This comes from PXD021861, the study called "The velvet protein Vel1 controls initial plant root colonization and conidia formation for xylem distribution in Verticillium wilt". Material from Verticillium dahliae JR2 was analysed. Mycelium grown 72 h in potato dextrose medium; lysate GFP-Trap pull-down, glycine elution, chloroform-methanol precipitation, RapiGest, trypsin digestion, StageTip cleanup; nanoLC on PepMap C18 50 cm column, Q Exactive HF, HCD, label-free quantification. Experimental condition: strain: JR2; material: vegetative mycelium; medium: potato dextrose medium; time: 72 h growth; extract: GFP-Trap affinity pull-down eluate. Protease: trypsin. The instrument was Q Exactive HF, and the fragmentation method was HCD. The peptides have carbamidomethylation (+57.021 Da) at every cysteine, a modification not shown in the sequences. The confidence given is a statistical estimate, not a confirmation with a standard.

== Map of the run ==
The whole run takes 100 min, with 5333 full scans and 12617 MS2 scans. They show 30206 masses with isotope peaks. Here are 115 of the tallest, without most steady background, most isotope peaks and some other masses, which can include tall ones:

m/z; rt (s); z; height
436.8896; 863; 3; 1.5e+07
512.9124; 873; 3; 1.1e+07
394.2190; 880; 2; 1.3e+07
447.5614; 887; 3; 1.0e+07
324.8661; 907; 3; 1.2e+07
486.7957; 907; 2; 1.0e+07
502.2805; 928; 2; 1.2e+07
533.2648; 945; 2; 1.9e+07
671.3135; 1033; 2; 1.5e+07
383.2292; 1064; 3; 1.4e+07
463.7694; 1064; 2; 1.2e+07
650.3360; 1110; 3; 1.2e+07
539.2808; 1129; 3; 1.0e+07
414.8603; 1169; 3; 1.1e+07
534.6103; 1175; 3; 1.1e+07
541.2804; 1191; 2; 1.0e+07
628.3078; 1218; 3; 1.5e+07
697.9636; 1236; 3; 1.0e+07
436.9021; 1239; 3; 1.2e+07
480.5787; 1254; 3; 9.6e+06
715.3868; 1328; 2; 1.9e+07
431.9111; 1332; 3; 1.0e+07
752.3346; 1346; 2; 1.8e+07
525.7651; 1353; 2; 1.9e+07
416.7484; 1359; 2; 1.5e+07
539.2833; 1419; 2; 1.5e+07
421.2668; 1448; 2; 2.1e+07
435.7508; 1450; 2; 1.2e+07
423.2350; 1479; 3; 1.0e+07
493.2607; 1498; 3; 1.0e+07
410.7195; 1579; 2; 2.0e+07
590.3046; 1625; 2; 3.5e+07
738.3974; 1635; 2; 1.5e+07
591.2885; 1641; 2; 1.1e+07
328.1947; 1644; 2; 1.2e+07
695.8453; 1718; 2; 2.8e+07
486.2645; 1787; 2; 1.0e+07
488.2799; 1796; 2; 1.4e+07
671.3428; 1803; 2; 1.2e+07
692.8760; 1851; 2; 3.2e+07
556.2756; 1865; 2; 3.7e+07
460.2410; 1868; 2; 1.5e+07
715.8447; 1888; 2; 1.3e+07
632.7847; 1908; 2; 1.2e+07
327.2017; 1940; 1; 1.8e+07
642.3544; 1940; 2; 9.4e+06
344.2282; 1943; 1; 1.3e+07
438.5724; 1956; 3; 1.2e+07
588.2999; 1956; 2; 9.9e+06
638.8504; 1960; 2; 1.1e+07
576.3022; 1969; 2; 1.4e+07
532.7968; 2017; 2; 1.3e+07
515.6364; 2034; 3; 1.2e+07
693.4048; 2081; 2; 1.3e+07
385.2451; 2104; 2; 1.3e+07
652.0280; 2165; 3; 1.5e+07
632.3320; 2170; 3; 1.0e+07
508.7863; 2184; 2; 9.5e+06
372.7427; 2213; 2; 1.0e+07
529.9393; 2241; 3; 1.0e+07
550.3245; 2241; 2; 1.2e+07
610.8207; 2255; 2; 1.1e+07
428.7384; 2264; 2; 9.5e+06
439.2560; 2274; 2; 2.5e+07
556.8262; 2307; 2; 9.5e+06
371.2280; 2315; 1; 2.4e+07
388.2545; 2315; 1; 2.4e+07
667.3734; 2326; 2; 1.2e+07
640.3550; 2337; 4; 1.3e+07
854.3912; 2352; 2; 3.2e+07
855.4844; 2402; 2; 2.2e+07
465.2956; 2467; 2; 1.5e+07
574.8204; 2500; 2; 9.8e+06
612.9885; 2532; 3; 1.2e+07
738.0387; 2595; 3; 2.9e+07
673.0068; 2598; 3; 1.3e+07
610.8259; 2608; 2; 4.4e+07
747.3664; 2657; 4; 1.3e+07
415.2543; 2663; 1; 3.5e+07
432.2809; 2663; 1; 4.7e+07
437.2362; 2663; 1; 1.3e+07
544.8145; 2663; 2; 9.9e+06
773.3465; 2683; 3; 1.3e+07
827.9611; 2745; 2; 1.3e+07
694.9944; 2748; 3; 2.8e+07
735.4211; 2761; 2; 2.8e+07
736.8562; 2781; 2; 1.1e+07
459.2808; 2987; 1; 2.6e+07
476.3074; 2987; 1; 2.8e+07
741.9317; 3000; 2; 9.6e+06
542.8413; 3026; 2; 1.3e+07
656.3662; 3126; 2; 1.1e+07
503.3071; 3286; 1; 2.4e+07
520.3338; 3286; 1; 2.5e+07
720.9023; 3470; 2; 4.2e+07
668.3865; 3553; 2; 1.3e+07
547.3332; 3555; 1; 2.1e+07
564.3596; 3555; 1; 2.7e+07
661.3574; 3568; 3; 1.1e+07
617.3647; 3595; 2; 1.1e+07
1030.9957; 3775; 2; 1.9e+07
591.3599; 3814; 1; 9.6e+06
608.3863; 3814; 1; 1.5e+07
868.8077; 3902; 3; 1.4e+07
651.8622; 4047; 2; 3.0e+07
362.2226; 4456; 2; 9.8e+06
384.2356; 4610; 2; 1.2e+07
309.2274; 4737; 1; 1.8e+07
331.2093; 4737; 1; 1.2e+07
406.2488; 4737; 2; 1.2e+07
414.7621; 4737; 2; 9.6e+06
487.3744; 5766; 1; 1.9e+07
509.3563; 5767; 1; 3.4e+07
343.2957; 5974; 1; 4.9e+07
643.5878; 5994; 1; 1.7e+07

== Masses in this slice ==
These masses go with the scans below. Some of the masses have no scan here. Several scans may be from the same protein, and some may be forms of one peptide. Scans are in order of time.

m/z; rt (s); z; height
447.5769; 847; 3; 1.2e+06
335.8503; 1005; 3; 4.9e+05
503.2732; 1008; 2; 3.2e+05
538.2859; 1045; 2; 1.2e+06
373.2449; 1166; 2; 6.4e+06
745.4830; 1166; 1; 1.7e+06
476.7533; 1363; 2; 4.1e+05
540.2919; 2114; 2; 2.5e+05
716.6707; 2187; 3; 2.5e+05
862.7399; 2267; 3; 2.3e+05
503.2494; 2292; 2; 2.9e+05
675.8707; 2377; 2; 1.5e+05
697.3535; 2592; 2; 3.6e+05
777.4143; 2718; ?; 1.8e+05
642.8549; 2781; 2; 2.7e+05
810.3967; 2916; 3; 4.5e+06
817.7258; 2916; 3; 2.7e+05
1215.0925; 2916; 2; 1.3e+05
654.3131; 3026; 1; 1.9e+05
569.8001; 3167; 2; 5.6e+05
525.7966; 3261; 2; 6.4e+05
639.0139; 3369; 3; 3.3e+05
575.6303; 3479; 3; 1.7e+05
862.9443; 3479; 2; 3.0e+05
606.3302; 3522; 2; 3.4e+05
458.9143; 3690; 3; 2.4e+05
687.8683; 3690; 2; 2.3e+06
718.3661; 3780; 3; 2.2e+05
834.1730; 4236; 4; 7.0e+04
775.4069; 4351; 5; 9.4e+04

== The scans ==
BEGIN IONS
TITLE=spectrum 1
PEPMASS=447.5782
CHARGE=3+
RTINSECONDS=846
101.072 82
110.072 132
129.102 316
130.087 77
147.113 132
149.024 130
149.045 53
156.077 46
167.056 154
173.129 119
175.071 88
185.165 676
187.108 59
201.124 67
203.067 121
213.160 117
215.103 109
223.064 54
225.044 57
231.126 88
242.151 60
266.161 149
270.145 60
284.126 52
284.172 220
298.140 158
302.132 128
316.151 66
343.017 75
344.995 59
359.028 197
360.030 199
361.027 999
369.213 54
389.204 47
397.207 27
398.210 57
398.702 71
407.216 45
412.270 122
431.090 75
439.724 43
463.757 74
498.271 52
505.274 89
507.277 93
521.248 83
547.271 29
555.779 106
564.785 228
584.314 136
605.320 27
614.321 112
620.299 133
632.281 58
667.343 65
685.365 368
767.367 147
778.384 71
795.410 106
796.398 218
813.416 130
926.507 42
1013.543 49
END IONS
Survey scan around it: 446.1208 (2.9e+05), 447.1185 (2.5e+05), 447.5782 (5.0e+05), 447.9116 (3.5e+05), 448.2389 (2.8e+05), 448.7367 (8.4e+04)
Call: IVDSLQTGDKHK
P(correct): 0.99
Other possibilities: -
From: Thioredoxin domain-containing protein (BJF96_g930, A0A2J8EDF3)
Peaks accounted for: y(1) (147.11) | y(2) (284.17) | y(3) (412.27) | y(5) (584.31) | y(6) (685.37) | y(7) (813.42) | y(7)++ (407.22) | y(8) (926.51) | y(8)++ (463.76) | y(9) (1013.54) | y(9)++ (507.28) | y(10)++ (564.79) | y(11)++ (614.32) | b(2) (213.16) | y(1)-H2O (129.10) | y(1)-NH3 (130.09) | y(2)-H2O (266.16) | y(7)-H2O (795.41) | y(7)-NH3 (796.40) | y(7)-H2O++ (398.21) | y(7)-NH3++ (398.70) | y(9)-H2O++ (498.27) | y(10)-H2O++ (555.78) | y(11)-H2O++ (605.32) | b(4)-H2O (397.21) | a(2) (185.17) | internal SL-CO (173.13) | internal DS-CO (175.07) | internal VD-CO (187.11) | internal SL (201.12) | internal DS (203.07) | internal VD (215.10) | internal LQ (242.15) | internal DSL-H2O (298.14) | internal DSL (316.15) | Imm-Q (101.07) | Imm-H (110.07)

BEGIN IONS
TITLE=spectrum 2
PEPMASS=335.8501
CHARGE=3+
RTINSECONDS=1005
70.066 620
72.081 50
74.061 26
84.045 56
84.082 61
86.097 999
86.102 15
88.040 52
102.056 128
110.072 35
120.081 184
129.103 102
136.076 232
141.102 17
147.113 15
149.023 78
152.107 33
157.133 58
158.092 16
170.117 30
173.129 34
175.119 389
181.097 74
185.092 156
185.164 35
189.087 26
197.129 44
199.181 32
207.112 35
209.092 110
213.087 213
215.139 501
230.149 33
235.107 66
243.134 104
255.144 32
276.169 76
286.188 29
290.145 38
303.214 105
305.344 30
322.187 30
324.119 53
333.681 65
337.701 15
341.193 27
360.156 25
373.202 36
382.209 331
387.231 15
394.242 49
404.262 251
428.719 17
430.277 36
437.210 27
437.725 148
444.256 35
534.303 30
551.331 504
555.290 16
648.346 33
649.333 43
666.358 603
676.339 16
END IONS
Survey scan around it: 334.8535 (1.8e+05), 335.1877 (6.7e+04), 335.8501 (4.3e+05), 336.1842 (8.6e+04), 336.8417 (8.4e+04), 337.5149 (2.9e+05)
Call: LEPDFTKR
P(correct): 0.99
Other possibilities: -
From: Thioredoxin domain-containing protein (BJF96_g930, A0A2J8EDF3)
Peaks accounted for: y(1) (175.12) | y(2) (303.21) | y(3) (404.26) | y(4) (551.33) | y(4)++ (276.17) | y(5) (666.36) | y(5)++ (333.68) | y(6)++ (382.21) | y(6)+++ (255.14) | b(2) (243.13) | y(1)-NH3 (158.09) | y(2)-NH3 (286.19) | y(4)-NH3 (534.30) | y(5)-H2O (648.35) | y(5)-NH3 (649.33) | y(6)-H2O++ (373.20) | y(7)-H2O++ (437.73) | a(2) (215.14) | internal PD-CO (185.09) | internal PD (213.09) | internal TK (230.15) | internal PDF (360.16) | Imm-P (70.07) | Imm-T (74.06) | Imm-E-H2O (84.05) | Imm-K-NH3 (84.08) | Imm-L/I (86.10) | Imm-D (88.04) | Imm-E (102.06) | Imm-F (120.08)

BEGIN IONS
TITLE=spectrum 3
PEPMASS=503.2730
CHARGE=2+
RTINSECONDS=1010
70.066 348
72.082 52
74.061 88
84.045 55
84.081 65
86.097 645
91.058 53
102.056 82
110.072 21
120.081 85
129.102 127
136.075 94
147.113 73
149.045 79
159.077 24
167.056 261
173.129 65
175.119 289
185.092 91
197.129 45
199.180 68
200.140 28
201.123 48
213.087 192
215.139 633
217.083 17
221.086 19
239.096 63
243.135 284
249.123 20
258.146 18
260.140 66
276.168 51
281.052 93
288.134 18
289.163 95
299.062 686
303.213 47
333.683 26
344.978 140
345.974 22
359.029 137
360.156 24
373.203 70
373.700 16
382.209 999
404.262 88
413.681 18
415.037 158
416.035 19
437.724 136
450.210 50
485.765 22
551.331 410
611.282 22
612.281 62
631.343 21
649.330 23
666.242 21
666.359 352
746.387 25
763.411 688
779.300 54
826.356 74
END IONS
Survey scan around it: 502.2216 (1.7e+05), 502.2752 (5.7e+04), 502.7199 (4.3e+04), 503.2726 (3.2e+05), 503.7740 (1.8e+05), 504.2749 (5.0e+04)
Same neutral mass as scan 2, at another charge and at about the same time. The peaks in common include scan 2's y(1), y(2), y(3), y(4), y(4)++, y(5), y(5)++ and y(6)++.
Call: LEPDFTKR
P(correct): 0.99
Other possibilities: -
From: Thioredoxin domain-containing protein (BJF96_g930, A0A2J8EDF3)
Peaks accounted for: y(1) (175.12) | y(2) (303.21) | y(3) (404.26) | y(4) (551.33) | y(4)++ (276.17) | y(5) (666.36) | y(5)++ (333.68) | y(6) (763.41) | y(6)++ (382.21) | b(2) (243.14) | y(5)-NH3 (649.33) | y(6)-NH3 (746.39) | y(6)-H2O++ (373.20) | y(6)-NH3++ (373.70) | y(7)-H2O++ (437.72) | a(2) (215.14) | internal PD-CO (185.09) | internal PD (213.09) | internal FT (249.12) | internal PDF (360.16) | Imm-P (70.07) | Imm-T (74.06) | Imm-E-H2O (84.05) | Imm-K-NH3 (84.08) | Imm-L/I (86.10) | Imm-E (102.06) | Imm-F (120.08)

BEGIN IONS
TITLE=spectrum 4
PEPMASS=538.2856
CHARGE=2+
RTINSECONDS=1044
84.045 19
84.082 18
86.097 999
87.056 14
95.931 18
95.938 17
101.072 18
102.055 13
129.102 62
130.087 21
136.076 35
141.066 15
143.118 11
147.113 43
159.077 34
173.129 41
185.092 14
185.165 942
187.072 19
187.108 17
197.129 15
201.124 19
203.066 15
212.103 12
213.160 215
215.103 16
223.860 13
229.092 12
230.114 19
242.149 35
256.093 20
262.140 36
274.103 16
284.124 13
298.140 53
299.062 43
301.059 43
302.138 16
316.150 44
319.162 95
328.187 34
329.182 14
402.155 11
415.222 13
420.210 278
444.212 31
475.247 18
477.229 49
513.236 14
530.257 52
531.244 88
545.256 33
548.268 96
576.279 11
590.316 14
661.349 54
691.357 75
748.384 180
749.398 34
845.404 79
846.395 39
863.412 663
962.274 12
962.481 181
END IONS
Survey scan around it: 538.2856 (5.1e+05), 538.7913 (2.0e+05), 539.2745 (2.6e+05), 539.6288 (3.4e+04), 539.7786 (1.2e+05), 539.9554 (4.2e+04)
Relative to scan 1, the neutral mass is about 265.16 Da lighter. The peaks in common include scan 1's b(2) and y(1). Shifted by that mass: scan 1's y(5) to 319.16 (y(3) here), y(6) to 420.21 (y(4) here), y(7) to 548.27 (y(5) here), y(8) to 661.35 (y(6) here), y(9) to 748.38 (y(7) here).
Call: IVDSLQTGDK
P(correct): 0.99
Other possibilities: -
From: Thioredoxin domain-containing protein (BJF96_g930, A0A2J8EDF3)
Peaks accounted for: y(1) (147.11) | y(2) (262.14) | y(3) (319.16) | y(4) (420.21) | y(5) (548.27) | y(6) (661.35) | y(7) (748.38) | y(8) (863.41) | y(9) (962.48) | b(2) (213.16) | b(3) (328.19) | b(4) (415.22) | y(1)-H2O (129.10) | y(1)-NH3 (130.09) | y(3)-NH3 (302.14) | y(5)-H2O (530.26) | y(5)-NH3 (531.24) | y(8)-H2O (845.40) | a(2) (185.17) | internal TG-H2O (141.07) | internal TG (159.08) | internal SL-CO (173.13) | internal VD-CO (187.11) | internal SL (201.12) | internal DS (203.07) | internal QT-H2O (212.10) | internal VD (215.10) | internal QT (230.11) | internal LQ (242.15) | internal TGD-H2O (256.09) | internal TGD (274.10) | internal DSL-H2O (298.14) | internal DSL (316.15) | internal SLQ (329.18) | internal DSLQ (444.21) | Imm-Q-NH3 (84.05) | Imm-K-NH3 (84.08) | Imm-L/I (86.10) | Imm-Q (101.07)

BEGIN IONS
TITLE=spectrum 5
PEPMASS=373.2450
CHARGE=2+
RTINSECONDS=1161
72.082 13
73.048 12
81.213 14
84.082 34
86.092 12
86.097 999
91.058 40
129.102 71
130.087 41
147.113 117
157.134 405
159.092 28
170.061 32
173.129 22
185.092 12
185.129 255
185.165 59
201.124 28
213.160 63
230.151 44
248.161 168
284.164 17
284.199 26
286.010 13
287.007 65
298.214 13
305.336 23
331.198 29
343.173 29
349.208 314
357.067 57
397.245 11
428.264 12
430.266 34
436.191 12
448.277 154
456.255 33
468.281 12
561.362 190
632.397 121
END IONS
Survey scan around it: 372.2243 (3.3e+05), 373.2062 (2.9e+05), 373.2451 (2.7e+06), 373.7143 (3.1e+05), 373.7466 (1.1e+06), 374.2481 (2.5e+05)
Call: LAIVTTK
P(correct): 0.99
Other possibilities: -
From: Superoxide dismutase (BJF96_g6510, A0A2J8FSM9)
Peaks accounted for: y(1) (147.11) | y(2) (248.16) | y(3) (349.21) | y(4) (448.28) | y(5) (561.36) | y(6) (632.40) | b(2) (185.13) | b(3) (298.21) | y(1)-H2O (129.10) | y(1)-NH3 (130.09) | y(2)-H2O (230.15) | y(3)-H2O (331.20) | y(4)-H2O (430.27) | a(2) (157.13) | internal VT-CO (173.13) | internal IV-CO (185.17) | internal VT (201.12) | internal IV (213.16) | internal AIV (284.20) | Imm-V (72.08) | Imm-K-NH3 (84.08) | Imm-L/I (86.10)

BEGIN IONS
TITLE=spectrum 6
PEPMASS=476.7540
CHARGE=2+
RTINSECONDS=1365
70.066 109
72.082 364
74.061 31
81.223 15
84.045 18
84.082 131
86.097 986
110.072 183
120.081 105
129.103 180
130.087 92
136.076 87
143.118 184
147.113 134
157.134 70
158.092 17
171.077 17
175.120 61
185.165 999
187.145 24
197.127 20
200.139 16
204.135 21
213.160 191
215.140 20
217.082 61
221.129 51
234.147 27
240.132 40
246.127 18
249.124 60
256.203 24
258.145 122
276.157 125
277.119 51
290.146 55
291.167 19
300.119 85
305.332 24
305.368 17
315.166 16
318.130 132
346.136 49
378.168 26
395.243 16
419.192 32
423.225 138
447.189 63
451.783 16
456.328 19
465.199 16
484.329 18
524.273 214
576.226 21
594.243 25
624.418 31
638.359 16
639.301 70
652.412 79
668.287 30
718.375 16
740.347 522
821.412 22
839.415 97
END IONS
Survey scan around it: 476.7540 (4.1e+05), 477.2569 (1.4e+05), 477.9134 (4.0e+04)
Call: LVTDTFEK
P(correct): 0.99
Other possibilities: -
From: Short chain dehydrogenase (BJF96_g1729, A0A2J8F3Z6)
Peaks accounted for: y(1) (147.11) | y(2) (276.16) | y(3) (423.23) | y(4) (524.27) | y(5) (639.30) | y(6) (740.35) | y(7) (839.42) | b(2) (213.16) | y(1)-H2O (129.10) | y(1)-NH3 (130.09) | y(2)-H2O (258.15) | y(7)-H2O (821.41) | a(2) (185.17) | internal TD (217.08) | internal TF-CO (221.13) | internal TF (249.12) | internal FE (277.12) | internal TDT-H2O (300.12) | internal TDT (318.13) | internal TFE (378.17) | internal TDTF (465.20) | Imm-V (72.08) | Imm-T (74.06) | Imm-E-H2O (84.05) | Imm-K-NH3 (84.08) | Imm-L/I (86.10) | Imm-F (120.08)

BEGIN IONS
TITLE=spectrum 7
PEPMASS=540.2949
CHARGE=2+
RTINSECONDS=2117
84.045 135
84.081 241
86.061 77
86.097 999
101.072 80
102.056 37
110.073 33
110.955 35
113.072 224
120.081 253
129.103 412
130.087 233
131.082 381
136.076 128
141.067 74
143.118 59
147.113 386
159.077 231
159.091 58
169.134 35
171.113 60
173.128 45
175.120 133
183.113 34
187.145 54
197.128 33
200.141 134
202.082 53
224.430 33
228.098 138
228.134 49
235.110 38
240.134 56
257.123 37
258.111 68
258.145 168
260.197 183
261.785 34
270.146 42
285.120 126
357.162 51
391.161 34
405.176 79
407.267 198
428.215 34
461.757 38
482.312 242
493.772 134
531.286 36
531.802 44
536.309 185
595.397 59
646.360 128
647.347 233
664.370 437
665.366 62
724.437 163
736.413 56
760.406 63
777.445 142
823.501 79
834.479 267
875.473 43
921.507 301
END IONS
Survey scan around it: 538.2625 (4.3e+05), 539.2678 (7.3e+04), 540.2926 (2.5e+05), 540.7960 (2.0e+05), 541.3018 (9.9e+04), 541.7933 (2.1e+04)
Call: GTSGIQEFLK
P(correct): 0.90
Other possibilities: -
From: Flavin-containing monooxygenase (BJF96_g6450, A0A2J8D2F2)
Peaks accounted for: y(1) (147.11) | y(2) (260.20) | y(3) (407.27) | y(4) (536.31) | y(5) (664.37) | y(6) (777.45) | y(7) (834.48) | y(8) (921.51) | b(2) (159.08) | y(1)-H2O (129.10) | y(1)-NH3 (130.09) | y(5)-H2O (646.36) | y(5)-NH3 (647.35) | b(2)-H2O (141.07) | b(3)-H2O (228.10) | b(4)-H2O (285.12) | a(2) (131.08) | prec-H2O++ (531.29) | internal GI-CO (143.12) | internal GI (171.11) | internal SGI-H2O (240.13) | internal QE (258.11) | internal SGI (258.15) | internal QEF (405.18) | internal GIQE (428.22) | Imm-E-H2O (84.05) | Imm-K-NH3 (84.08) | Imm-L/I (86.10) | Imm-Q (101.07) | Imm-E (102.06) | Imm-F (120.08)

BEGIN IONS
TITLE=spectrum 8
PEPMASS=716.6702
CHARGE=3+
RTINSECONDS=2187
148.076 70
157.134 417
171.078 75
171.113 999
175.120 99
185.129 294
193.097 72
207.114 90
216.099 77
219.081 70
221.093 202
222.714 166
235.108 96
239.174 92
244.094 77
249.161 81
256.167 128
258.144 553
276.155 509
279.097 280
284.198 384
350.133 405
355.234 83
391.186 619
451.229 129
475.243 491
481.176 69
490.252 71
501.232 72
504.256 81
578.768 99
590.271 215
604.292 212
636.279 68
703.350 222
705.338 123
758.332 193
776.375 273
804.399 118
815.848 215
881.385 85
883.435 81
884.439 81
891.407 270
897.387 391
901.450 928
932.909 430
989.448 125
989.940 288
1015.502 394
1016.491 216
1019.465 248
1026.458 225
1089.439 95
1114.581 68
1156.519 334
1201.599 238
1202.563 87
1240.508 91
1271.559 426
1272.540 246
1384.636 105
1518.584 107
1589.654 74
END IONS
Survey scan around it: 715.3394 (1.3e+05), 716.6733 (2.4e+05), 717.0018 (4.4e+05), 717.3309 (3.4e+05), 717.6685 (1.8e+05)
Call: VALAYDMIDHQDATNVDEK
P(correct): 0.99
Other possibilities: -
From: Thioredoxin domain-containing protein (BJF96_g930, A0A2J8EDF3)
Peaks accounted for: y(2) (276.16) | y(3) (391.19) | y(4) (490.25) | y(5) (604.29) | y(6) (705.34) | y(7) (776.38) | y(8) (891.41) | y(9) (1019.47) | y(10) (1156.52) | y(10)++ (578.77) | y(11) (1271.56) | y(11)++ (636.28) | y(12) (1384.64) | y(13)++ (758.33) | y(14)++ (815.85) | y(15)++ (897.39) | y(16)++ (932.91) | y(17)++ (989.45) | b(2) (171.11) | b(3) (284.20) | b(4) (355.23) | y(2)-H2O (258.14) | y(9)-H2O++ (501.23) | internal AL-CO (157.13) | internal AL (185.13) | internal AY-CO (207.11) | internal TN (216.10) | internal AY (235.11) | internal QD (244.09) | internal ALA (256.17) | internal YD (279.10) | internal AYD (350.13) | internal AYDM (481.18)
Probable co-eluting peptide: YGSSYNEFSVNPTLDHYR [z=3] - y(1) (175.12) | b(2) (221.09) | y(3) (475.24) | y(4) (590.27) | y(5) (703.35) | y(6) (804.40) | y(7) (901.45) | y(8) (1015.50) | y(10) (1201.60)

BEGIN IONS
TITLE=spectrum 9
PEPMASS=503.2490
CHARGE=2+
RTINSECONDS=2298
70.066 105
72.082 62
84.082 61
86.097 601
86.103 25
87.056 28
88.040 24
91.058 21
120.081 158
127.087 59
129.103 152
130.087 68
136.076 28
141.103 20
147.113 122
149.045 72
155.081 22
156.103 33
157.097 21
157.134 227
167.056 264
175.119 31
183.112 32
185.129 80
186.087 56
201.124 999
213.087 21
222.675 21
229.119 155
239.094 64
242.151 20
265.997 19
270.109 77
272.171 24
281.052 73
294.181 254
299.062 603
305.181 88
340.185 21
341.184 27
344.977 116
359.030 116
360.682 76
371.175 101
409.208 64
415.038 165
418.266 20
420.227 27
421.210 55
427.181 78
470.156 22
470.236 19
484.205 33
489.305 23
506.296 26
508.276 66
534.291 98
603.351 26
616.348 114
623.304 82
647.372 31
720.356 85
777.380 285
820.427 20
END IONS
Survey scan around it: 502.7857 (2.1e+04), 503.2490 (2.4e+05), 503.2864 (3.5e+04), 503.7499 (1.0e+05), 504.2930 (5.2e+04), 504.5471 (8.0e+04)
Call: DLGPDVDFK
P(correct): 0.99
Other possibilities: -
From: Replication factor A protein 3 (BJF96_g6173, A0A2J8EVL9)
Peaks accounted for: y(1) (147.11) | y(2) (294.18) | y(3) (409.21) | y(4) (508.28) | y(5) (623.30) | y(6) (720.36) | y(6)++ (360.68) | y(7) (777.38) | b(2) (229.12) | y(1)-H2O (129.10) | y(1)-NH3 (130.09) | a(1) (88.04) | a(2) (201.12) | internal GP-CO (127.09) | internal GP (155.08) | internal PD (213.09) | internal GPD (270.11) | internal PDVD (427.18) | Imm-P (70.07) | Imm-V (72.08) | Imm-K-NH3 (84.08) | Imm-L/I (86.10) | Imm-F (120.08)

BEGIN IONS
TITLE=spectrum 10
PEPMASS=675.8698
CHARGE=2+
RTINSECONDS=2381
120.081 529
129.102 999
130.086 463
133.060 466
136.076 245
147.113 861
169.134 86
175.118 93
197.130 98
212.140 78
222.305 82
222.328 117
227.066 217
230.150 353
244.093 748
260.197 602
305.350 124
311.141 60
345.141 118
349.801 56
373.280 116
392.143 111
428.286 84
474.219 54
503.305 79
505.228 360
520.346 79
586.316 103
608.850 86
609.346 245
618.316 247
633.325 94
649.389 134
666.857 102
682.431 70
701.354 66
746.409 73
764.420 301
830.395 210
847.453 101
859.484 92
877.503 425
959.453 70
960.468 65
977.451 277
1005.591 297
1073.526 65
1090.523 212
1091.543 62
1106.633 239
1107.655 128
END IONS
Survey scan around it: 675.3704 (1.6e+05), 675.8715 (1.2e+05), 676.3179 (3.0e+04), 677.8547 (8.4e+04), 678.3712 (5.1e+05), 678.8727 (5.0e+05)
Call: unassigned

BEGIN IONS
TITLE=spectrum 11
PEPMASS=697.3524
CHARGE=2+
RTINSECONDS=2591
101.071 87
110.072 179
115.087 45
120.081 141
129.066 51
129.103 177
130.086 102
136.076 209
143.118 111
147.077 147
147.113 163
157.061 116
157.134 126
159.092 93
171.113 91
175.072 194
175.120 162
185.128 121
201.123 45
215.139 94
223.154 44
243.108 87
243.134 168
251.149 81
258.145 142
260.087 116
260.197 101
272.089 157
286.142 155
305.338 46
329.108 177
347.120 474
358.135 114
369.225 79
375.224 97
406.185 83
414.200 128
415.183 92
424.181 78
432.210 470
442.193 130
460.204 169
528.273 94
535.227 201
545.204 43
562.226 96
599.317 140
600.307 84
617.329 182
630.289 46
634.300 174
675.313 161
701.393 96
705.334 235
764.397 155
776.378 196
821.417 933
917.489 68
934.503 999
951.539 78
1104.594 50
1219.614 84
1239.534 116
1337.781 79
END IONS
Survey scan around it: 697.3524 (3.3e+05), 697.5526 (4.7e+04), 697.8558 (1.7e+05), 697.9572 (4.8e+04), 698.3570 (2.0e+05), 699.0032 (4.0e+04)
Call: SSDGILGFNQDIK
P(correct): 0.99
Other possibilities: -
From: RCC1-like domain-containing protein (BJF96_g6621, A0AA44WEG5)
Peaks accounted for: y(1) (147.11) | y(2) (260.20) | y(3) (375.22) | y(5) (617.33) | y(6) (764.40) | y(7) (821.42) | y(8) (934.50) | y(10) (1104.59) | b(2) (175.07) | b(4) (347.12) | b(5) (460.20) | y(1)-H2O (129.10) | y(1)-NH3 (130.09) | y(5)-H2O (599.32) | y(5)-NH3 (600.31) | b(2)-H2O (157.06) | b(3)-H2O (272.09) | b(4)-H2O (329.11) | b(5)-H2O (442.19) | a(2) (147.08) | a(5) (432.21) | internal GI-CO (143.12) | internal GI (171.11) | internal NQ (243.11) | internal SDG (260.09) | internal DGI (286.14) | internal NQD (358.14) | Imm-Q (101.07) | Imm-F (120.08)

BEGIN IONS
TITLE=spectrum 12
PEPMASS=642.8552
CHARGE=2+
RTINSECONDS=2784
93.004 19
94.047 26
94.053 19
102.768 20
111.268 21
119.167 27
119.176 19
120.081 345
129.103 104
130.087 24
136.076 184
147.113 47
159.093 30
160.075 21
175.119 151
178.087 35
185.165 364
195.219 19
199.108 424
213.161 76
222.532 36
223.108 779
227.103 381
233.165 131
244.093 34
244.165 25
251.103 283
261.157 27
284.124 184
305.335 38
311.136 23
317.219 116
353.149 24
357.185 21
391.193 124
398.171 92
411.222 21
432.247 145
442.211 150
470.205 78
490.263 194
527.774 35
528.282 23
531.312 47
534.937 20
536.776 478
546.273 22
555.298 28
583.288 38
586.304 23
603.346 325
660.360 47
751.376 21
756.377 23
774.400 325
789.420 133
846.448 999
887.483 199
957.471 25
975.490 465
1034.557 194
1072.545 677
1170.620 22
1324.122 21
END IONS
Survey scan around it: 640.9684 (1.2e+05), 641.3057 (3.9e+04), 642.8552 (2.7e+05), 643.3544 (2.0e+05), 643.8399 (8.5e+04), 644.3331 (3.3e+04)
Call: LVPEGWLVSER
P(correct): 0.99
Other possibilities: -
From: Branched-chain-amino-acid aminotransferase (BJF96_g2961, A0A2J8DJJ2)
Peaks accounted for: y(1) (175.12) | y(3) (391.19) | y(4) (490.26) | y(5) (603.35) | y(6) (789.42) | y(7) (846.45) | y(8) (975.49) | y(9) (1072.55) | y(9)++ (536.78) | y(10)++ (586.30) | b(2) (213.16) | y(8)-H2O (957.47) | y(9)-H2O++ (527.77) | a(2) (185.17) | internal PE-CO (199.11) | internal PE (227.10) | internal PEG (284.12) | internal PEGW (470.21) | internal PEGWL (583.29) | Imm-W (159.09)

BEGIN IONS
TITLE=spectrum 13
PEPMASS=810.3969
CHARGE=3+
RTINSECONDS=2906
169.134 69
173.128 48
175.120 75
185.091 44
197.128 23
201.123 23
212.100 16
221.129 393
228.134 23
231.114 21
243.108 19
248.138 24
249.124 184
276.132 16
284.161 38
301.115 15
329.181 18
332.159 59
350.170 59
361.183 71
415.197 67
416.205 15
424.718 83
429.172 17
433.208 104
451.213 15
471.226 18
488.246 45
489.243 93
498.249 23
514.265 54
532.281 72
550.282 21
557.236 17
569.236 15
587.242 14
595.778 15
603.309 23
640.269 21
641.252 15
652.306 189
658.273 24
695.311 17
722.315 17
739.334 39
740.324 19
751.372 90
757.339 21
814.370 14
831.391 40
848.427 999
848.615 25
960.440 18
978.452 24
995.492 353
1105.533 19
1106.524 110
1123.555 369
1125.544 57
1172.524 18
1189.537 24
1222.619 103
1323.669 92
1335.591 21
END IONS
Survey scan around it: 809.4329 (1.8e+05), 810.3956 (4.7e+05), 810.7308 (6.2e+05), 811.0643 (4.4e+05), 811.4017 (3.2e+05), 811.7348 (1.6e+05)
Call: TFTTVADNQQTVQFPVYQGER
P(correct): 0.99
Other possibilities: -
From: non-chaperonin molecular chaperone ATPase (VDGE_30176, A0A444RR53)
Peaks accounted for: y(1) (175.12) | y(3) (361.18) | y(4) (489.24) | y(5) (652.31) | y(6) (751.37) | y(7) (848.43) | y(7)++ (424.72) | y(8) (995.49) | y(8)++ (498.25) | y(9) (1123.56) | y(10) (1222.62) | y(11) (1323.67) | b(2) (249.12) | b(3) (350.17) | b(4) (451.21) | b(5) (550.28) | b(9) (978.45) | b(10) (1106.52) | y(4)-H2O (471.23) | y(7)-NH3 (831.39) | y(7)-NH3++ (416.21) | y(9)-H2O (1105.53) | b(2)-H2O (231.11) | b(3)-H2O (332.16) | b(4)-H2O (433.21) | b(5)-H2O (532.28) | b(6)-H2O (603.31) | b(9)-H2O (960.44) | b(11)-H2O (1189.54) | a(2) (221.13) | internal PV-CO (169.13) | internal TV-CO (173.13) | internal PV (197.13) | internal TV (201.12) | internal VQ (228.13) | internal NQ (243.11) | internal ADN (301.12) | internal QTV (329.18) | internal ADNQ (429.17)

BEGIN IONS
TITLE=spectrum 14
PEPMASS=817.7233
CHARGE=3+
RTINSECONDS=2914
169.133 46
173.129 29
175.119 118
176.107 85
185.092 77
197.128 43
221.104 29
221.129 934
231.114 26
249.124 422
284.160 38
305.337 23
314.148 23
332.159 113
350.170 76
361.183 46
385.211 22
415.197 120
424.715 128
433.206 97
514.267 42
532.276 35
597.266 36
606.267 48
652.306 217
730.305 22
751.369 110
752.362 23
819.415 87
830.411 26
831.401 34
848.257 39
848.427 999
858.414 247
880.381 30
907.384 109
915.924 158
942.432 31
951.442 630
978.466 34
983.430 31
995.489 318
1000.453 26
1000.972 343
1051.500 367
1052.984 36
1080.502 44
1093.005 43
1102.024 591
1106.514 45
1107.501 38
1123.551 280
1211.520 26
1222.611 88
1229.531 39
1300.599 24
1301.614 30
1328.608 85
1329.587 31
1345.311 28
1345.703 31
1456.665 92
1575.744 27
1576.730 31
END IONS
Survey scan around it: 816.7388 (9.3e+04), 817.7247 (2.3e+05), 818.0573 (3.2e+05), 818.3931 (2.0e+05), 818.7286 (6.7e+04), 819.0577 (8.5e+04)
Compared with scan 13, the neutral mass is about 21.98 Da heavier. The peaks in common include that scan's y(3), y(5), y(6), y(7), y(7)++, y(8), y(9) and y(10).
Call: TFTTVADNQQTVQFPVYQGER with a sodium ion in place of a proton (+21.982 Da) (unlocalised)
P(correct): 0.90
Other possibilities: -
From: non-chaperonin molecular chaperone ATPase (VDGE_30176, A0A444RR53)
Peaks accounted for: y(1) (175.12) | y(3) (361.18) | y(5) (652.31) | y(6) (751.37) | y(7) (848.43) | y(7)++ (424.72) | y(8) (995.49) | y(9) (1123.55) | y(10) (1222.61) | y(15)++ (915.92) | y(16)++ (951.44) | y(17)++ (1000.97) | y(18)++ (1051.50) | y(19)++ (1102.02) | b(2) (249.12) | b(3) (350.17) | b(11) (1229.53) | b(12) (1328.61) | b(13) (1456.67) | y(7)-H2O (830.41) | y(7)-NH3 (831.40) | y(8)-NH3 (978.47) | y(9)-NH3 (1106.51) | y(16)-H2O++ (942.43) | b(2)-H2O (231.11) | b(3)-H2O (332.16) | b(4)-H2O (433.21) | b(5)-H2O (532.28) | b(11)-H2O (1211.52) | a(2) (221.13) | internal PV-CO (169.13) | internal PV (197.13)

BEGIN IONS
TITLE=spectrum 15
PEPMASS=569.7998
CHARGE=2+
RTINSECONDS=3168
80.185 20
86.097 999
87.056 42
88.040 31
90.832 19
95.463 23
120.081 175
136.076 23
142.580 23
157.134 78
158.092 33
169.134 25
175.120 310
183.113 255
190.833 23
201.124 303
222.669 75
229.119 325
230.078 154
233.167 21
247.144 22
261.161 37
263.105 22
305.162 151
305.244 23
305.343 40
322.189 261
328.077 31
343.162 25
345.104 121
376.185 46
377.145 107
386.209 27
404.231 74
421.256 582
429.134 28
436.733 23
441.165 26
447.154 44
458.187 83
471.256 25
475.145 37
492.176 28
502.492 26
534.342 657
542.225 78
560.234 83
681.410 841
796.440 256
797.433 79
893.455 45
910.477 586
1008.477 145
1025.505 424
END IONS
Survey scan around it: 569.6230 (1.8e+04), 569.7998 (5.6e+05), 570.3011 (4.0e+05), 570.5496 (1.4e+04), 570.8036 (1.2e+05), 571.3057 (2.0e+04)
Call: LDNDFIVFR
P(correct): 0.99
Other possibilities: -
From: Arrestin C-terminal-like domain-containing protein (VDGE_05554, A0A444RXM7)
Peaks accounted for: y(1) (175.12) | y(2) (322.19) | y(3) (421.26) | y(4) (534.34) | y(5) (681.41) | y(6) (796.44) | y(7) (910.48) | y(8) (1025.51) | b(2) (229.12) | b(3) (343.16) | b(4) (458.19) | y(1)-NH3 (158.09) | y(2)-NH3 (305.16) | y(3)-NH3 (404.23) | y(7)-NH3 (893.46) | y(8)-NH3 (1008.48) | b(4)-NH3 (441.17) | a(2) (201.12) | internal DN (230.08) | internal FI-CO (233.17) | internal VF (247.14) | internal FI (261.16) | internal DF (263.11) | internal DND (345.10) | internal DFI (376.19) | internal NDF (377.15) | internal DNDF (492.18) | Imm-L/I (86.10) | Imm-N (87.06) | Imm-D (88.04) | Imm-F (120.08)

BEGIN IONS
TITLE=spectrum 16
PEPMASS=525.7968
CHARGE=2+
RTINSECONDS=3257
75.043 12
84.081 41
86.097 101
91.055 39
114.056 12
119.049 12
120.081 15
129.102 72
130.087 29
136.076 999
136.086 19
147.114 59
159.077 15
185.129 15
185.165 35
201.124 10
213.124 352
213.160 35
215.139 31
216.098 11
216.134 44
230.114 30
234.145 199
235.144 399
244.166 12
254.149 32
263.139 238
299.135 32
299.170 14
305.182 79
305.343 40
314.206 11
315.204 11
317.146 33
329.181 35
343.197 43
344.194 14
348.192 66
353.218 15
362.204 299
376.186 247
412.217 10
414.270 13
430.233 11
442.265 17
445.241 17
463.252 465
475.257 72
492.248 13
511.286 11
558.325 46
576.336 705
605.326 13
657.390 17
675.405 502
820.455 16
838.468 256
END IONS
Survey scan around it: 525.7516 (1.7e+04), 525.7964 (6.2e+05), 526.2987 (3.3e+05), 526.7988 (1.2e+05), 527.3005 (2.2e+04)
Call: [+42.0106]-AVYVITGASK
P(correct): 0.99
Other possibilities: -
From: Short chain dehydrogenase (BJF96_g1729, A0A2J8F3Z6)
Peaks accounted for: y(1) (147.11) | y(2) (234.15) | y(3) (305.18) | y(4) (362.20) | y(5) (463.25) | y(6) (576.34) | y(7) (675.41) | y(8) (838.47) | b(1) (114.06) | b(2) (213.12) | b(3) (376.19) | b(4) (475.26) | y(1)-H2O (129.10) | y(1)-NH3 (130.09) | y(2)-H2O (216.13) | y(4)-H2O (344.19) | y(5)-H2O (445.24) | y(6)-H2O (558.33) | y(7)-H2O (657.39) | y(8)-H2O (820.46) | a(2) (185.13) | a(3) (348.19) | internal TG (159.08) | internal VI-CO (185.17) | internal VI (213.16) | internal IT (215.14) | internal GAS (216.10) | internal TGA (230.11) | internal VY-CO (235.14) | internal VY (263.14) | internal VIT (314.21) | internal TGAS (317.15) | internal ITGA (343.20) | Imm-K-NH3 (84.08) | Imm-L/I (86.10) | Imm-Y (136.08)

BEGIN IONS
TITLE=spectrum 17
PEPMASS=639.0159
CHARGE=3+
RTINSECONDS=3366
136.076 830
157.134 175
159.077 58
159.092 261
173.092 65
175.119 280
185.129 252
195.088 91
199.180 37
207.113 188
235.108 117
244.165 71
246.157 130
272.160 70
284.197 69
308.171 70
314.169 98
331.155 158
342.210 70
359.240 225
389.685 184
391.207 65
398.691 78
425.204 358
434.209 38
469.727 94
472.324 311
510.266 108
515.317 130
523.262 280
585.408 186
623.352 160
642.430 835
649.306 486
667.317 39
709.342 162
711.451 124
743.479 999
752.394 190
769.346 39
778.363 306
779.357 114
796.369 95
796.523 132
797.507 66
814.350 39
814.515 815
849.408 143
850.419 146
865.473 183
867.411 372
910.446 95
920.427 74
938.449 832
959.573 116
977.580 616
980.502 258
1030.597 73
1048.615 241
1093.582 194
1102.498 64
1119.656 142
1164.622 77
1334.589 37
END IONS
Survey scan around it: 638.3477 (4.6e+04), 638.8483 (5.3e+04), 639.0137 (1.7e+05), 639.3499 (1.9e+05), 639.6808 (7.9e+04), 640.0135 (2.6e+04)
Call: HGLTNWSAAYATGLLLAR
P(correct): 0.90
Other possibilities: -
From: Large ribosomal subunit protein uL18 C-terminal eukaryotes domain-containing protein (BJF96_g1515, A0AA45AQQ0)
Peaks accounted for: y(1) (175.12) | y(2) (246.16) | y(3) (359.24) | y(4) (472.32) | y(5) (585.41) | y(6) (642.43) | y(7) (743.48) | y(8) (814.52) | y(9) (977.58) | y(10) (1048.62) | y(11) (1119.66) | b(2) (195.09) | b(3) (308.17) | b(5) (523.26) | b(6) (709.34) | b(7) (796.37) | b(7)++ (398.69) | b(8) (867.41) | b(8)++ (434.21) | b(9) (938.45) | b(9)++ (469.73) | y(3)-NH3 (342.21) | y(9)-H2O (959.57) | y(10)-H2O (1030.60) | b(4)-H2O (391.21) | b(7)-H2O (778.36) | b(7)-H2O++ (389.69) | b(8)-H2O (849.41) | b(8)-H2O++ (425.20) | internal LA-CO (157.13) | internal SA (159.08) | internal AT (173.09) | internal LA (185.13) | internal AY-CO (207.11) | internal AY (235.11) | internal GLT (272.16) | internal GLL (284.20) | Imm-Y (136.08) | Imm-W (159.09) | b(8)-H2O isotope (850.42)

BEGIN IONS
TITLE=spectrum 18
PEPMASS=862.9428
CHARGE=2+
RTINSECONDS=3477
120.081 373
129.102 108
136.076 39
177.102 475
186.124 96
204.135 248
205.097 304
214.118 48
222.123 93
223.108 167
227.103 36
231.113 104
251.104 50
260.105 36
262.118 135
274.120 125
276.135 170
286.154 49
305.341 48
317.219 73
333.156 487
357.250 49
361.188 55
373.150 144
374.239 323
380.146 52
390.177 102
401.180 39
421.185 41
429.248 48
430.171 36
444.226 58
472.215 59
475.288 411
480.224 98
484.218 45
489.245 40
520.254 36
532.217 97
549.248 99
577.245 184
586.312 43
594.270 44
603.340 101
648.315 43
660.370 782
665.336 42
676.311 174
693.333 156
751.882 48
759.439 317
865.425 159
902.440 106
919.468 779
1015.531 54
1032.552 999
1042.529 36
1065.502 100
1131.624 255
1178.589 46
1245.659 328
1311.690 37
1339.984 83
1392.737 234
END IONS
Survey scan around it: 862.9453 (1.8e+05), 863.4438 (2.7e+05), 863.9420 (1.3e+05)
Call: GFQFNVICVGQTGLGK
P(correct): 0.99
Other possibilities: -
From: Septin-type G domain-containing protein (VDGE_07169, A0A444SAZ5)
Peaks accounted for: y(2) (204.14) | y(3) (317.22) | y(4) (374.24) | y(5) (475.29) | y(6) (603.34) | y(7) (660.37) | y(8) (759.44) | y(9) (919.47) | y(10) (1032.55) | y(11) (1131.62) | y(12) (1245.66) | y(13) (1392.74) | b(2) (205.10) | b(3) (333.16) | b(4) (480.22) | b(5) (594.27) | b(6) (693.33) | y(1)-H2O (129.10) | y(2)-H2O (186.12) | y(6)-NH3 (586.31) | y(9)-NH3 (902.44) | y(10)-NH3 (1015.53) | b(5)-NH3 (577.25) | b(6)-NH3 (676.31) | a(2) (177.10) | internal NV (214.12) | internal CV (260.11) | internal FN (262.12) | internal FQ (276.14) | internal FNV (361.19) | internal QFN (390.18) | internal QFNV (489.25) | Imm-F (120.08)

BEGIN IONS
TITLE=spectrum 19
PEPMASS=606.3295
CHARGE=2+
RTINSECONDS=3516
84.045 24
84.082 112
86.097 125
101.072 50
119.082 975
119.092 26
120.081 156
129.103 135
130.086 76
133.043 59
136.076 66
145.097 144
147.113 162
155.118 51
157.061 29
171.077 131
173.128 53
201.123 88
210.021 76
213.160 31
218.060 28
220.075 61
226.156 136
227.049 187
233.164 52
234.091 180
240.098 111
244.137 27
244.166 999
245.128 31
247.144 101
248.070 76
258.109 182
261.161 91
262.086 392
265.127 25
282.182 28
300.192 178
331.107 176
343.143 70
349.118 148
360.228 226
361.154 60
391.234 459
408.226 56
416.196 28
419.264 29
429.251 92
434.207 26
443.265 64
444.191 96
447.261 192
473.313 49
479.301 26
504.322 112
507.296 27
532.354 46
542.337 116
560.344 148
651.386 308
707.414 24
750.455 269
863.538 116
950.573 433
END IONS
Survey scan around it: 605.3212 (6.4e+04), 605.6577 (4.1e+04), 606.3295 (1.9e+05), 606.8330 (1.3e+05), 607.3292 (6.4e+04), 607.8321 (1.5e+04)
Call: TCSLVFLFPK
P(correct): 0.99
Other possibilities: -
From: Uncharacterized protein (BJF96_g1125, A0A2J8F6R5)
Peaks accounted for: y(1) (147.11) | y(2) (244.17) | y(3) (391.23) | y(4) (504.32) | y(5) (651.39) | y(6) (750.46) | y(7) (863.54) | y(8) (950.57) | b(2) (262.09) | b(3) (349.12) | y(1)-H2O (129.10) | y(1)-NH3 (130.09) | y(2)-H2O (226.16) | b(3)-H2O (331.11) | b(4)-H2O (444.19) | a(2) (234.09) | internal SL-CO (173.13) | internal SL (201.12) | internal LV (213.16) | internal CS-CO (220.08) | internal FL-CO (233.16) | internal FP (245.13) | internal VF (247.14) | internal CS (248.07) | internal FL (261.16) | internal SLV-H2O (282.18) | internal SLV (300.19) | internal CSL-H2O (343.14) | internal LVF (360.23) | internal CSL (361.15) | internal FLF (408.23) | internal SLVF (447.26) | internal LVFL (473.31) | internal VFLF (507.30) | Imm-K-NH3 (84.08) | Imm-L/I (86.10) | Imm-F (120.08) | Imm-C(cam) (133.04)

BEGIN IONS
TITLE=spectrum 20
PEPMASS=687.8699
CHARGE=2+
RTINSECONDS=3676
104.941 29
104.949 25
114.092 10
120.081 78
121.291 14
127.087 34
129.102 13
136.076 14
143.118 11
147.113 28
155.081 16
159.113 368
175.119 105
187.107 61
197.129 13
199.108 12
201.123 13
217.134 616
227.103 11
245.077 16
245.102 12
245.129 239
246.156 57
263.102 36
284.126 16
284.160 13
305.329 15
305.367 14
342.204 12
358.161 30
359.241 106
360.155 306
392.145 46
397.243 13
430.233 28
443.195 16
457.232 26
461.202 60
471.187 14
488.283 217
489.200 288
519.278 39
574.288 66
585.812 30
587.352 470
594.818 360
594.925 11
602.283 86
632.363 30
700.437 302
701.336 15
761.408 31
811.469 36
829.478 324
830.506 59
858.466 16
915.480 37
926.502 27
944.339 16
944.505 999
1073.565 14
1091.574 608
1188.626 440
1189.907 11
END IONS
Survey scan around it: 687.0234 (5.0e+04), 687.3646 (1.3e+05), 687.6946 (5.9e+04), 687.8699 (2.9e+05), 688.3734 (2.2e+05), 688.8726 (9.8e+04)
Call: SVPFDEIVEIAR
P(correct): 0.99
Other possibilities: -
From: 60S ribosomal protein L12 (BJF96_g9574, A0A2J8F005)
Peaks accounted for: y(1) (175.12) | y(2) (246.16) | y(3) (359.24) | y(4) (488.28) | y(5) (587.35) | y(6) (700.44) | y(7) (829.48) | y(8) (944.51) | y(9) (1091.57) | y(10) (1188.63) | y(10)++ (594.82) | b(2) (187.11) | b(3) (284.16) | y(6)-NH3++ (342.20) | y(7)-H2O (811.47) | y(8)-H2O (926.50) | y(9)-H2O (1073.57) | y(10)-H2O++ (585.81) | a(2) (159.11) | internal VP (197.13) | internal PF-CO (217.13) | internal DE (245.08) | internal PF (245.13) | internal FD (263.10) | internal DEI (358.16) | internal PFD (360.16) | internal FDE (392.15) | internal DEIV (457.23) | internal PFDE (489.20) | internal PFDEI (602.28) | Imm-F (120.08)

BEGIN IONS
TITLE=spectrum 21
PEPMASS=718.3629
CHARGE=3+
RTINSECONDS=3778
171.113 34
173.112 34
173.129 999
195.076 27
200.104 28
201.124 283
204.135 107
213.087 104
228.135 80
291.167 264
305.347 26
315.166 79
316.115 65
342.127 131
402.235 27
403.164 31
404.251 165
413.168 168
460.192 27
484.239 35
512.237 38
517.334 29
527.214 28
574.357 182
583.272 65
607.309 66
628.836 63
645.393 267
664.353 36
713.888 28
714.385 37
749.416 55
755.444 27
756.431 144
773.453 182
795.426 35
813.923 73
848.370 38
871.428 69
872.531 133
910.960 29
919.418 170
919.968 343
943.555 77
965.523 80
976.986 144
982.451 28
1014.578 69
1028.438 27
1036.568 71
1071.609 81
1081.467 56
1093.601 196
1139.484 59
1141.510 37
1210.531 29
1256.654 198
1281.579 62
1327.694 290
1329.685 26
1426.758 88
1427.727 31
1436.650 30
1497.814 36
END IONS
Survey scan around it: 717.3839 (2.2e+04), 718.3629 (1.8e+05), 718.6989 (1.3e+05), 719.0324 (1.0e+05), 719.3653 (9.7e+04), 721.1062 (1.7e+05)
Call: not identified

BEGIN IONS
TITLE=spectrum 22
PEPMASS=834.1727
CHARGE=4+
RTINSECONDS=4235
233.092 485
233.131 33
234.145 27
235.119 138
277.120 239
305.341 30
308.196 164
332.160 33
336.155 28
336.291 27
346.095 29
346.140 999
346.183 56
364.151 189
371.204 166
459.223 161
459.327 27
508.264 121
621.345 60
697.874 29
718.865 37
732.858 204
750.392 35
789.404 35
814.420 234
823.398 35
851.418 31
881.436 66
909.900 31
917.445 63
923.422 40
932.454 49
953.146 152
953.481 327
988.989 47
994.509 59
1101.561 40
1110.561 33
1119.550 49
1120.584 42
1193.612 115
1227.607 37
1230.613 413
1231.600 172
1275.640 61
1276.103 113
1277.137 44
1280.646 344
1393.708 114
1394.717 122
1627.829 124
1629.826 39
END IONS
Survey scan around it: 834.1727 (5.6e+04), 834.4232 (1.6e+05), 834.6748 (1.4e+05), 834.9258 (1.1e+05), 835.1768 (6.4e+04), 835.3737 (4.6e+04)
Call: [+42.0106]-AYSLPPLPYAYDALEPHISAQIMELHHSK
P(correct): 0.99
Other possibilities: -
From: Superoxide dismutase (BJF96_g6510, A0A2J8FSM9)
Peaks accounted for: y(2) (234.15) | y(3) (371.20) | y(4) (508.26) | y(5) (621.35) | y(6) (750.39) | y(7) (881.44) | y(8) (994.51) | y(10) (1193.61) | y(11) (1280.65) | y(12) (1393.71) | y(14) (1627.83) | y(14)++ (814.42) | y(22)++ (1275.64) | y(25)+++ (953.15) | b(2) (277.12) | b(3) (364.15) | b(3)-H2O (346.14) | b(4)-H2O (459.22) | a(3) (336.16) | internal PH (235.12) | internal LPP (308.20) | internal PYA (332.16) | y(25)+++ isotope (953.48) | y(12) isotope (1394.72)

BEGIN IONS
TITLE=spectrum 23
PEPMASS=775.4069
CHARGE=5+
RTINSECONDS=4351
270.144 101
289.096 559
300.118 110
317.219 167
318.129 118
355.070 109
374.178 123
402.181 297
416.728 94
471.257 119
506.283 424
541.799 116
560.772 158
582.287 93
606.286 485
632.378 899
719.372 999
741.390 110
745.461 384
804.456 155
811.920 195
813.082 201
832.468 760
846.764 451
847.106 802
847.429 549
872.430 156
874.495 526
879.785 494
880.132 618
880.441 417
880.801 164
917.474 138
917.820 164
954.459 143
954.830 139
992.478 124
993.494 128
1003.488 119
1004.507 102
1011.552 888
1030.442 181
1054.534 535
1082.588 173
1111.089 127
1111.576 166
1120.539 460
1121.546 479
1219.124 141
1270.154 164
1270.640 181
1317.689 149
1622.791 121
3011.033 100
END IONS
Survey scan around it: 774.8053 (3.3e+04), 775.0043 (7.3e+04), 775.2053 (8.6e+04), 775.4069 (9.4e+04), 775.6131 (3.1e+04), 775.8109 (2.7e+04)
Call: FTNKDIICQIVTSEISGDKVFSAAYAHELPAFGIK as its M+3 isotope
P(correct): 0.90
Other possibilities: -
From: Large ribosomal subunit protein uL18 C-terminal eukaryotes domain-containing protein (BJF96_g1515, A0AA45AQQ0)
Peaks accounted for: y(3) (317.22) | y(6) (632.38) | y(7) (745.46) | y(8) (874.50) | y(9) (1011.55) | y(9)++ (506.28) | y(10) (1082.59) | y(10)++ (541.80) | y(20)++ (1054.53) | y(21)++ (1111.09) | y(23)++ (1219.12) | y(23)+++ (813.08) | y(24)+++ (846.76) | y(25)+++ (879.79) | y(26)+++ (917.47) | b(5) (606.29) | b(6) (719.37) | b(7) (832.47) | b(7)++ (416.73) | b(8) (992.48) | b(9) (1120.54) | b(9)++ (560.77) | a(7) (804.46) | internal CQ (289.10) | internal TSE-H2O (300.12) | internal TSE (318.13) | internal ICQ (402.18) | internal NKDI (471.26) | y(24)+++ isotope (847.11) | b(9) isotope (1121.55)

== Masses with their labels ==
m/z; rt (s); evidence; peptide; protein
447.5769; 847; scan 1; IVDSLQTGDKHK; Thioredoxin domain-containing protein (A0A2J8EDF3)
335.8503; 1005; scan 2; LEPDFTKR; Thioredoxin domain-containing protein (A0A2J8EDF3)
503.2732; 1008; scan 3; LEPDFTKR; Thioredoxin domain-containing protein (A0A2J8EDF3)
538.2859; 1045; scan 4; IVDSLQTGDK; Thioredoxin domain-containing protein (A0A2J8EDF3)
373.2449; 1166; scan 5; LAIVTTK; Superoxide dismutase (A0A2J8FSM9)
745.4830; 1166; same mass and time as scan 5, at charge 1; LAIVTTK; Superoxide dismutase (A0A2J8FSM9)
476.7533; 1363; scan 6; LVTDTFEK; Short chain dehydrogenase (A0A2J8F3Z6)
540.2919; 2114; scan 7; GTSGIQEFLK; Flavin-containing monooxygenase (A0A2J8D2F2)
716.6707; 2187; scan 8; VALAYDMIDHQDATNVDEK; Thioredoxin domain-containing protein (A0A2J8EDF3)
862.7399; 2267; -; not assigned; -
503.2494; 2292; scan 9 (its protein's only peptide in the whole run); DLGPDVDFK; Replication factor A protein 3 (A0A2J8EVL9) (rests on one peptide)
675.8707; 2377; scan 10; not assigned; -
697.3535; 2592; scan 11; SSDGILGFNQDIK; RCC1-like domain-containing protein (A0AA44WEG5)
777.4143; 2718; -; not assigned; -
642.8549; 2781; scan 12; LVPEGWLVSER; Branched-chain-amino-acid aminotransferase (A0A2J8DJJ2)
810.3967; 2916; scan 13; TFTTVADNQQTVQFPVYQGER; non-chaperonin molecular chaperone ATPase (A0A444RR53)
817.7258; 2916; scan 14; TFTTVADNQQTVQFPVYQGER, carrying a sodium ion in place of a proton (+21.982 Da) at an undetermined site; non-chaperonin molecular chaperone ATPase (A0A444RR53)
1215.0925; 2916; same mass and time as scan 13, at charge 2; TFTTVADNQQTVQFPVYQGER; non-chaperonin molecular chaperone ATPase (A0A444RR53)
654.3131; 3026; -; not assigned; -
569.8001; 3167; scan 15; LDNDFIVFR; Arrestin C-terminal-like domain-containing protein (A0A444RXM7)
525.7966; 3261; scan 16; [+42.0106]-AVYVITGASK; Short chain dehydrogenase (A0A2J8F3Z6)
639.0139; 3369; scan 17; HGLTNWSAAYATGLLLAR; Large ribosomal subunit protein uL18 C-terminal eukaryotes domain-containing protein (A0AA45AQQ0)
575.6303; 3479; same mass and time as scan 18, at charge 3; GFQFNVICVGQTGLGK; Septin-type G domain-containing protein (A0A444SAZ5)
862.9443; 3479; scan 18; GFQFNVICVGQTGLGK; Septin-type G domain-containing protein (A0A444SAZ5)
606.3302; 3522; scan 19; TCSLVFLFPK; Uncharacterized protein (A0A2J8F6R5)
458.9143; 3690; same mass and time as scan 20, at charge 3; SVPFDEIVEIAR; 60S ribosomal protein L12 (A0A2J8F005)
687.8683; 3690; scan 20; SVPFDEIVEIAR; 60S ribosomal protein L12 (A0A2J8F005)
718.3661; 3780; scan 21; not assigned; -
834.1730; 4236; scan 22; [+42.0106]-AYSLPPLPYAYDALEPHISAQIMELHHSK; Superoxide dismutase (A0A2J8FSM9)
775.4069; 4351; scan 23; FTNKDIICQIVTSEISGDKVFSAAYAHELPAFGIK as its M+3 isotope; Large ribosomal subunit protein uL18 C-terminal eukaryotes domain-containing protein (A0AA45AQQ0)

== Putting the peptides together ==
- Scans 1, 2, 3, 4 and 8: 4 peptides of Thioredoxin domain-containing protein (BJF96_g930, A0A2J8EDF3). These scans cover residues 61-68, 110-128 and 166-177 of its 228 residues.
- Scans 5 and 22: 2 peptides of Superoxide dismutase (BJF96_g6510, A0A2J8FSM9). These scans cover residues 2-30 and 135-141 of its 205 residues.
- Scans 6 and 16: 2 peptides of Short chain dehydrogenase (BJF96_g1729, A0A2J8F3Z6). These scans cover residues 2-11 and 244-251 of its 272 residues.
- Scans 17 and 23: 2 peptides of Large ribosomal subunit protein uL18 C-terminal eukaryotes domain-containing protein (BJF96_g1515, A0AA45AQQ0). These scans cover residues 55-107 of its 299 residues.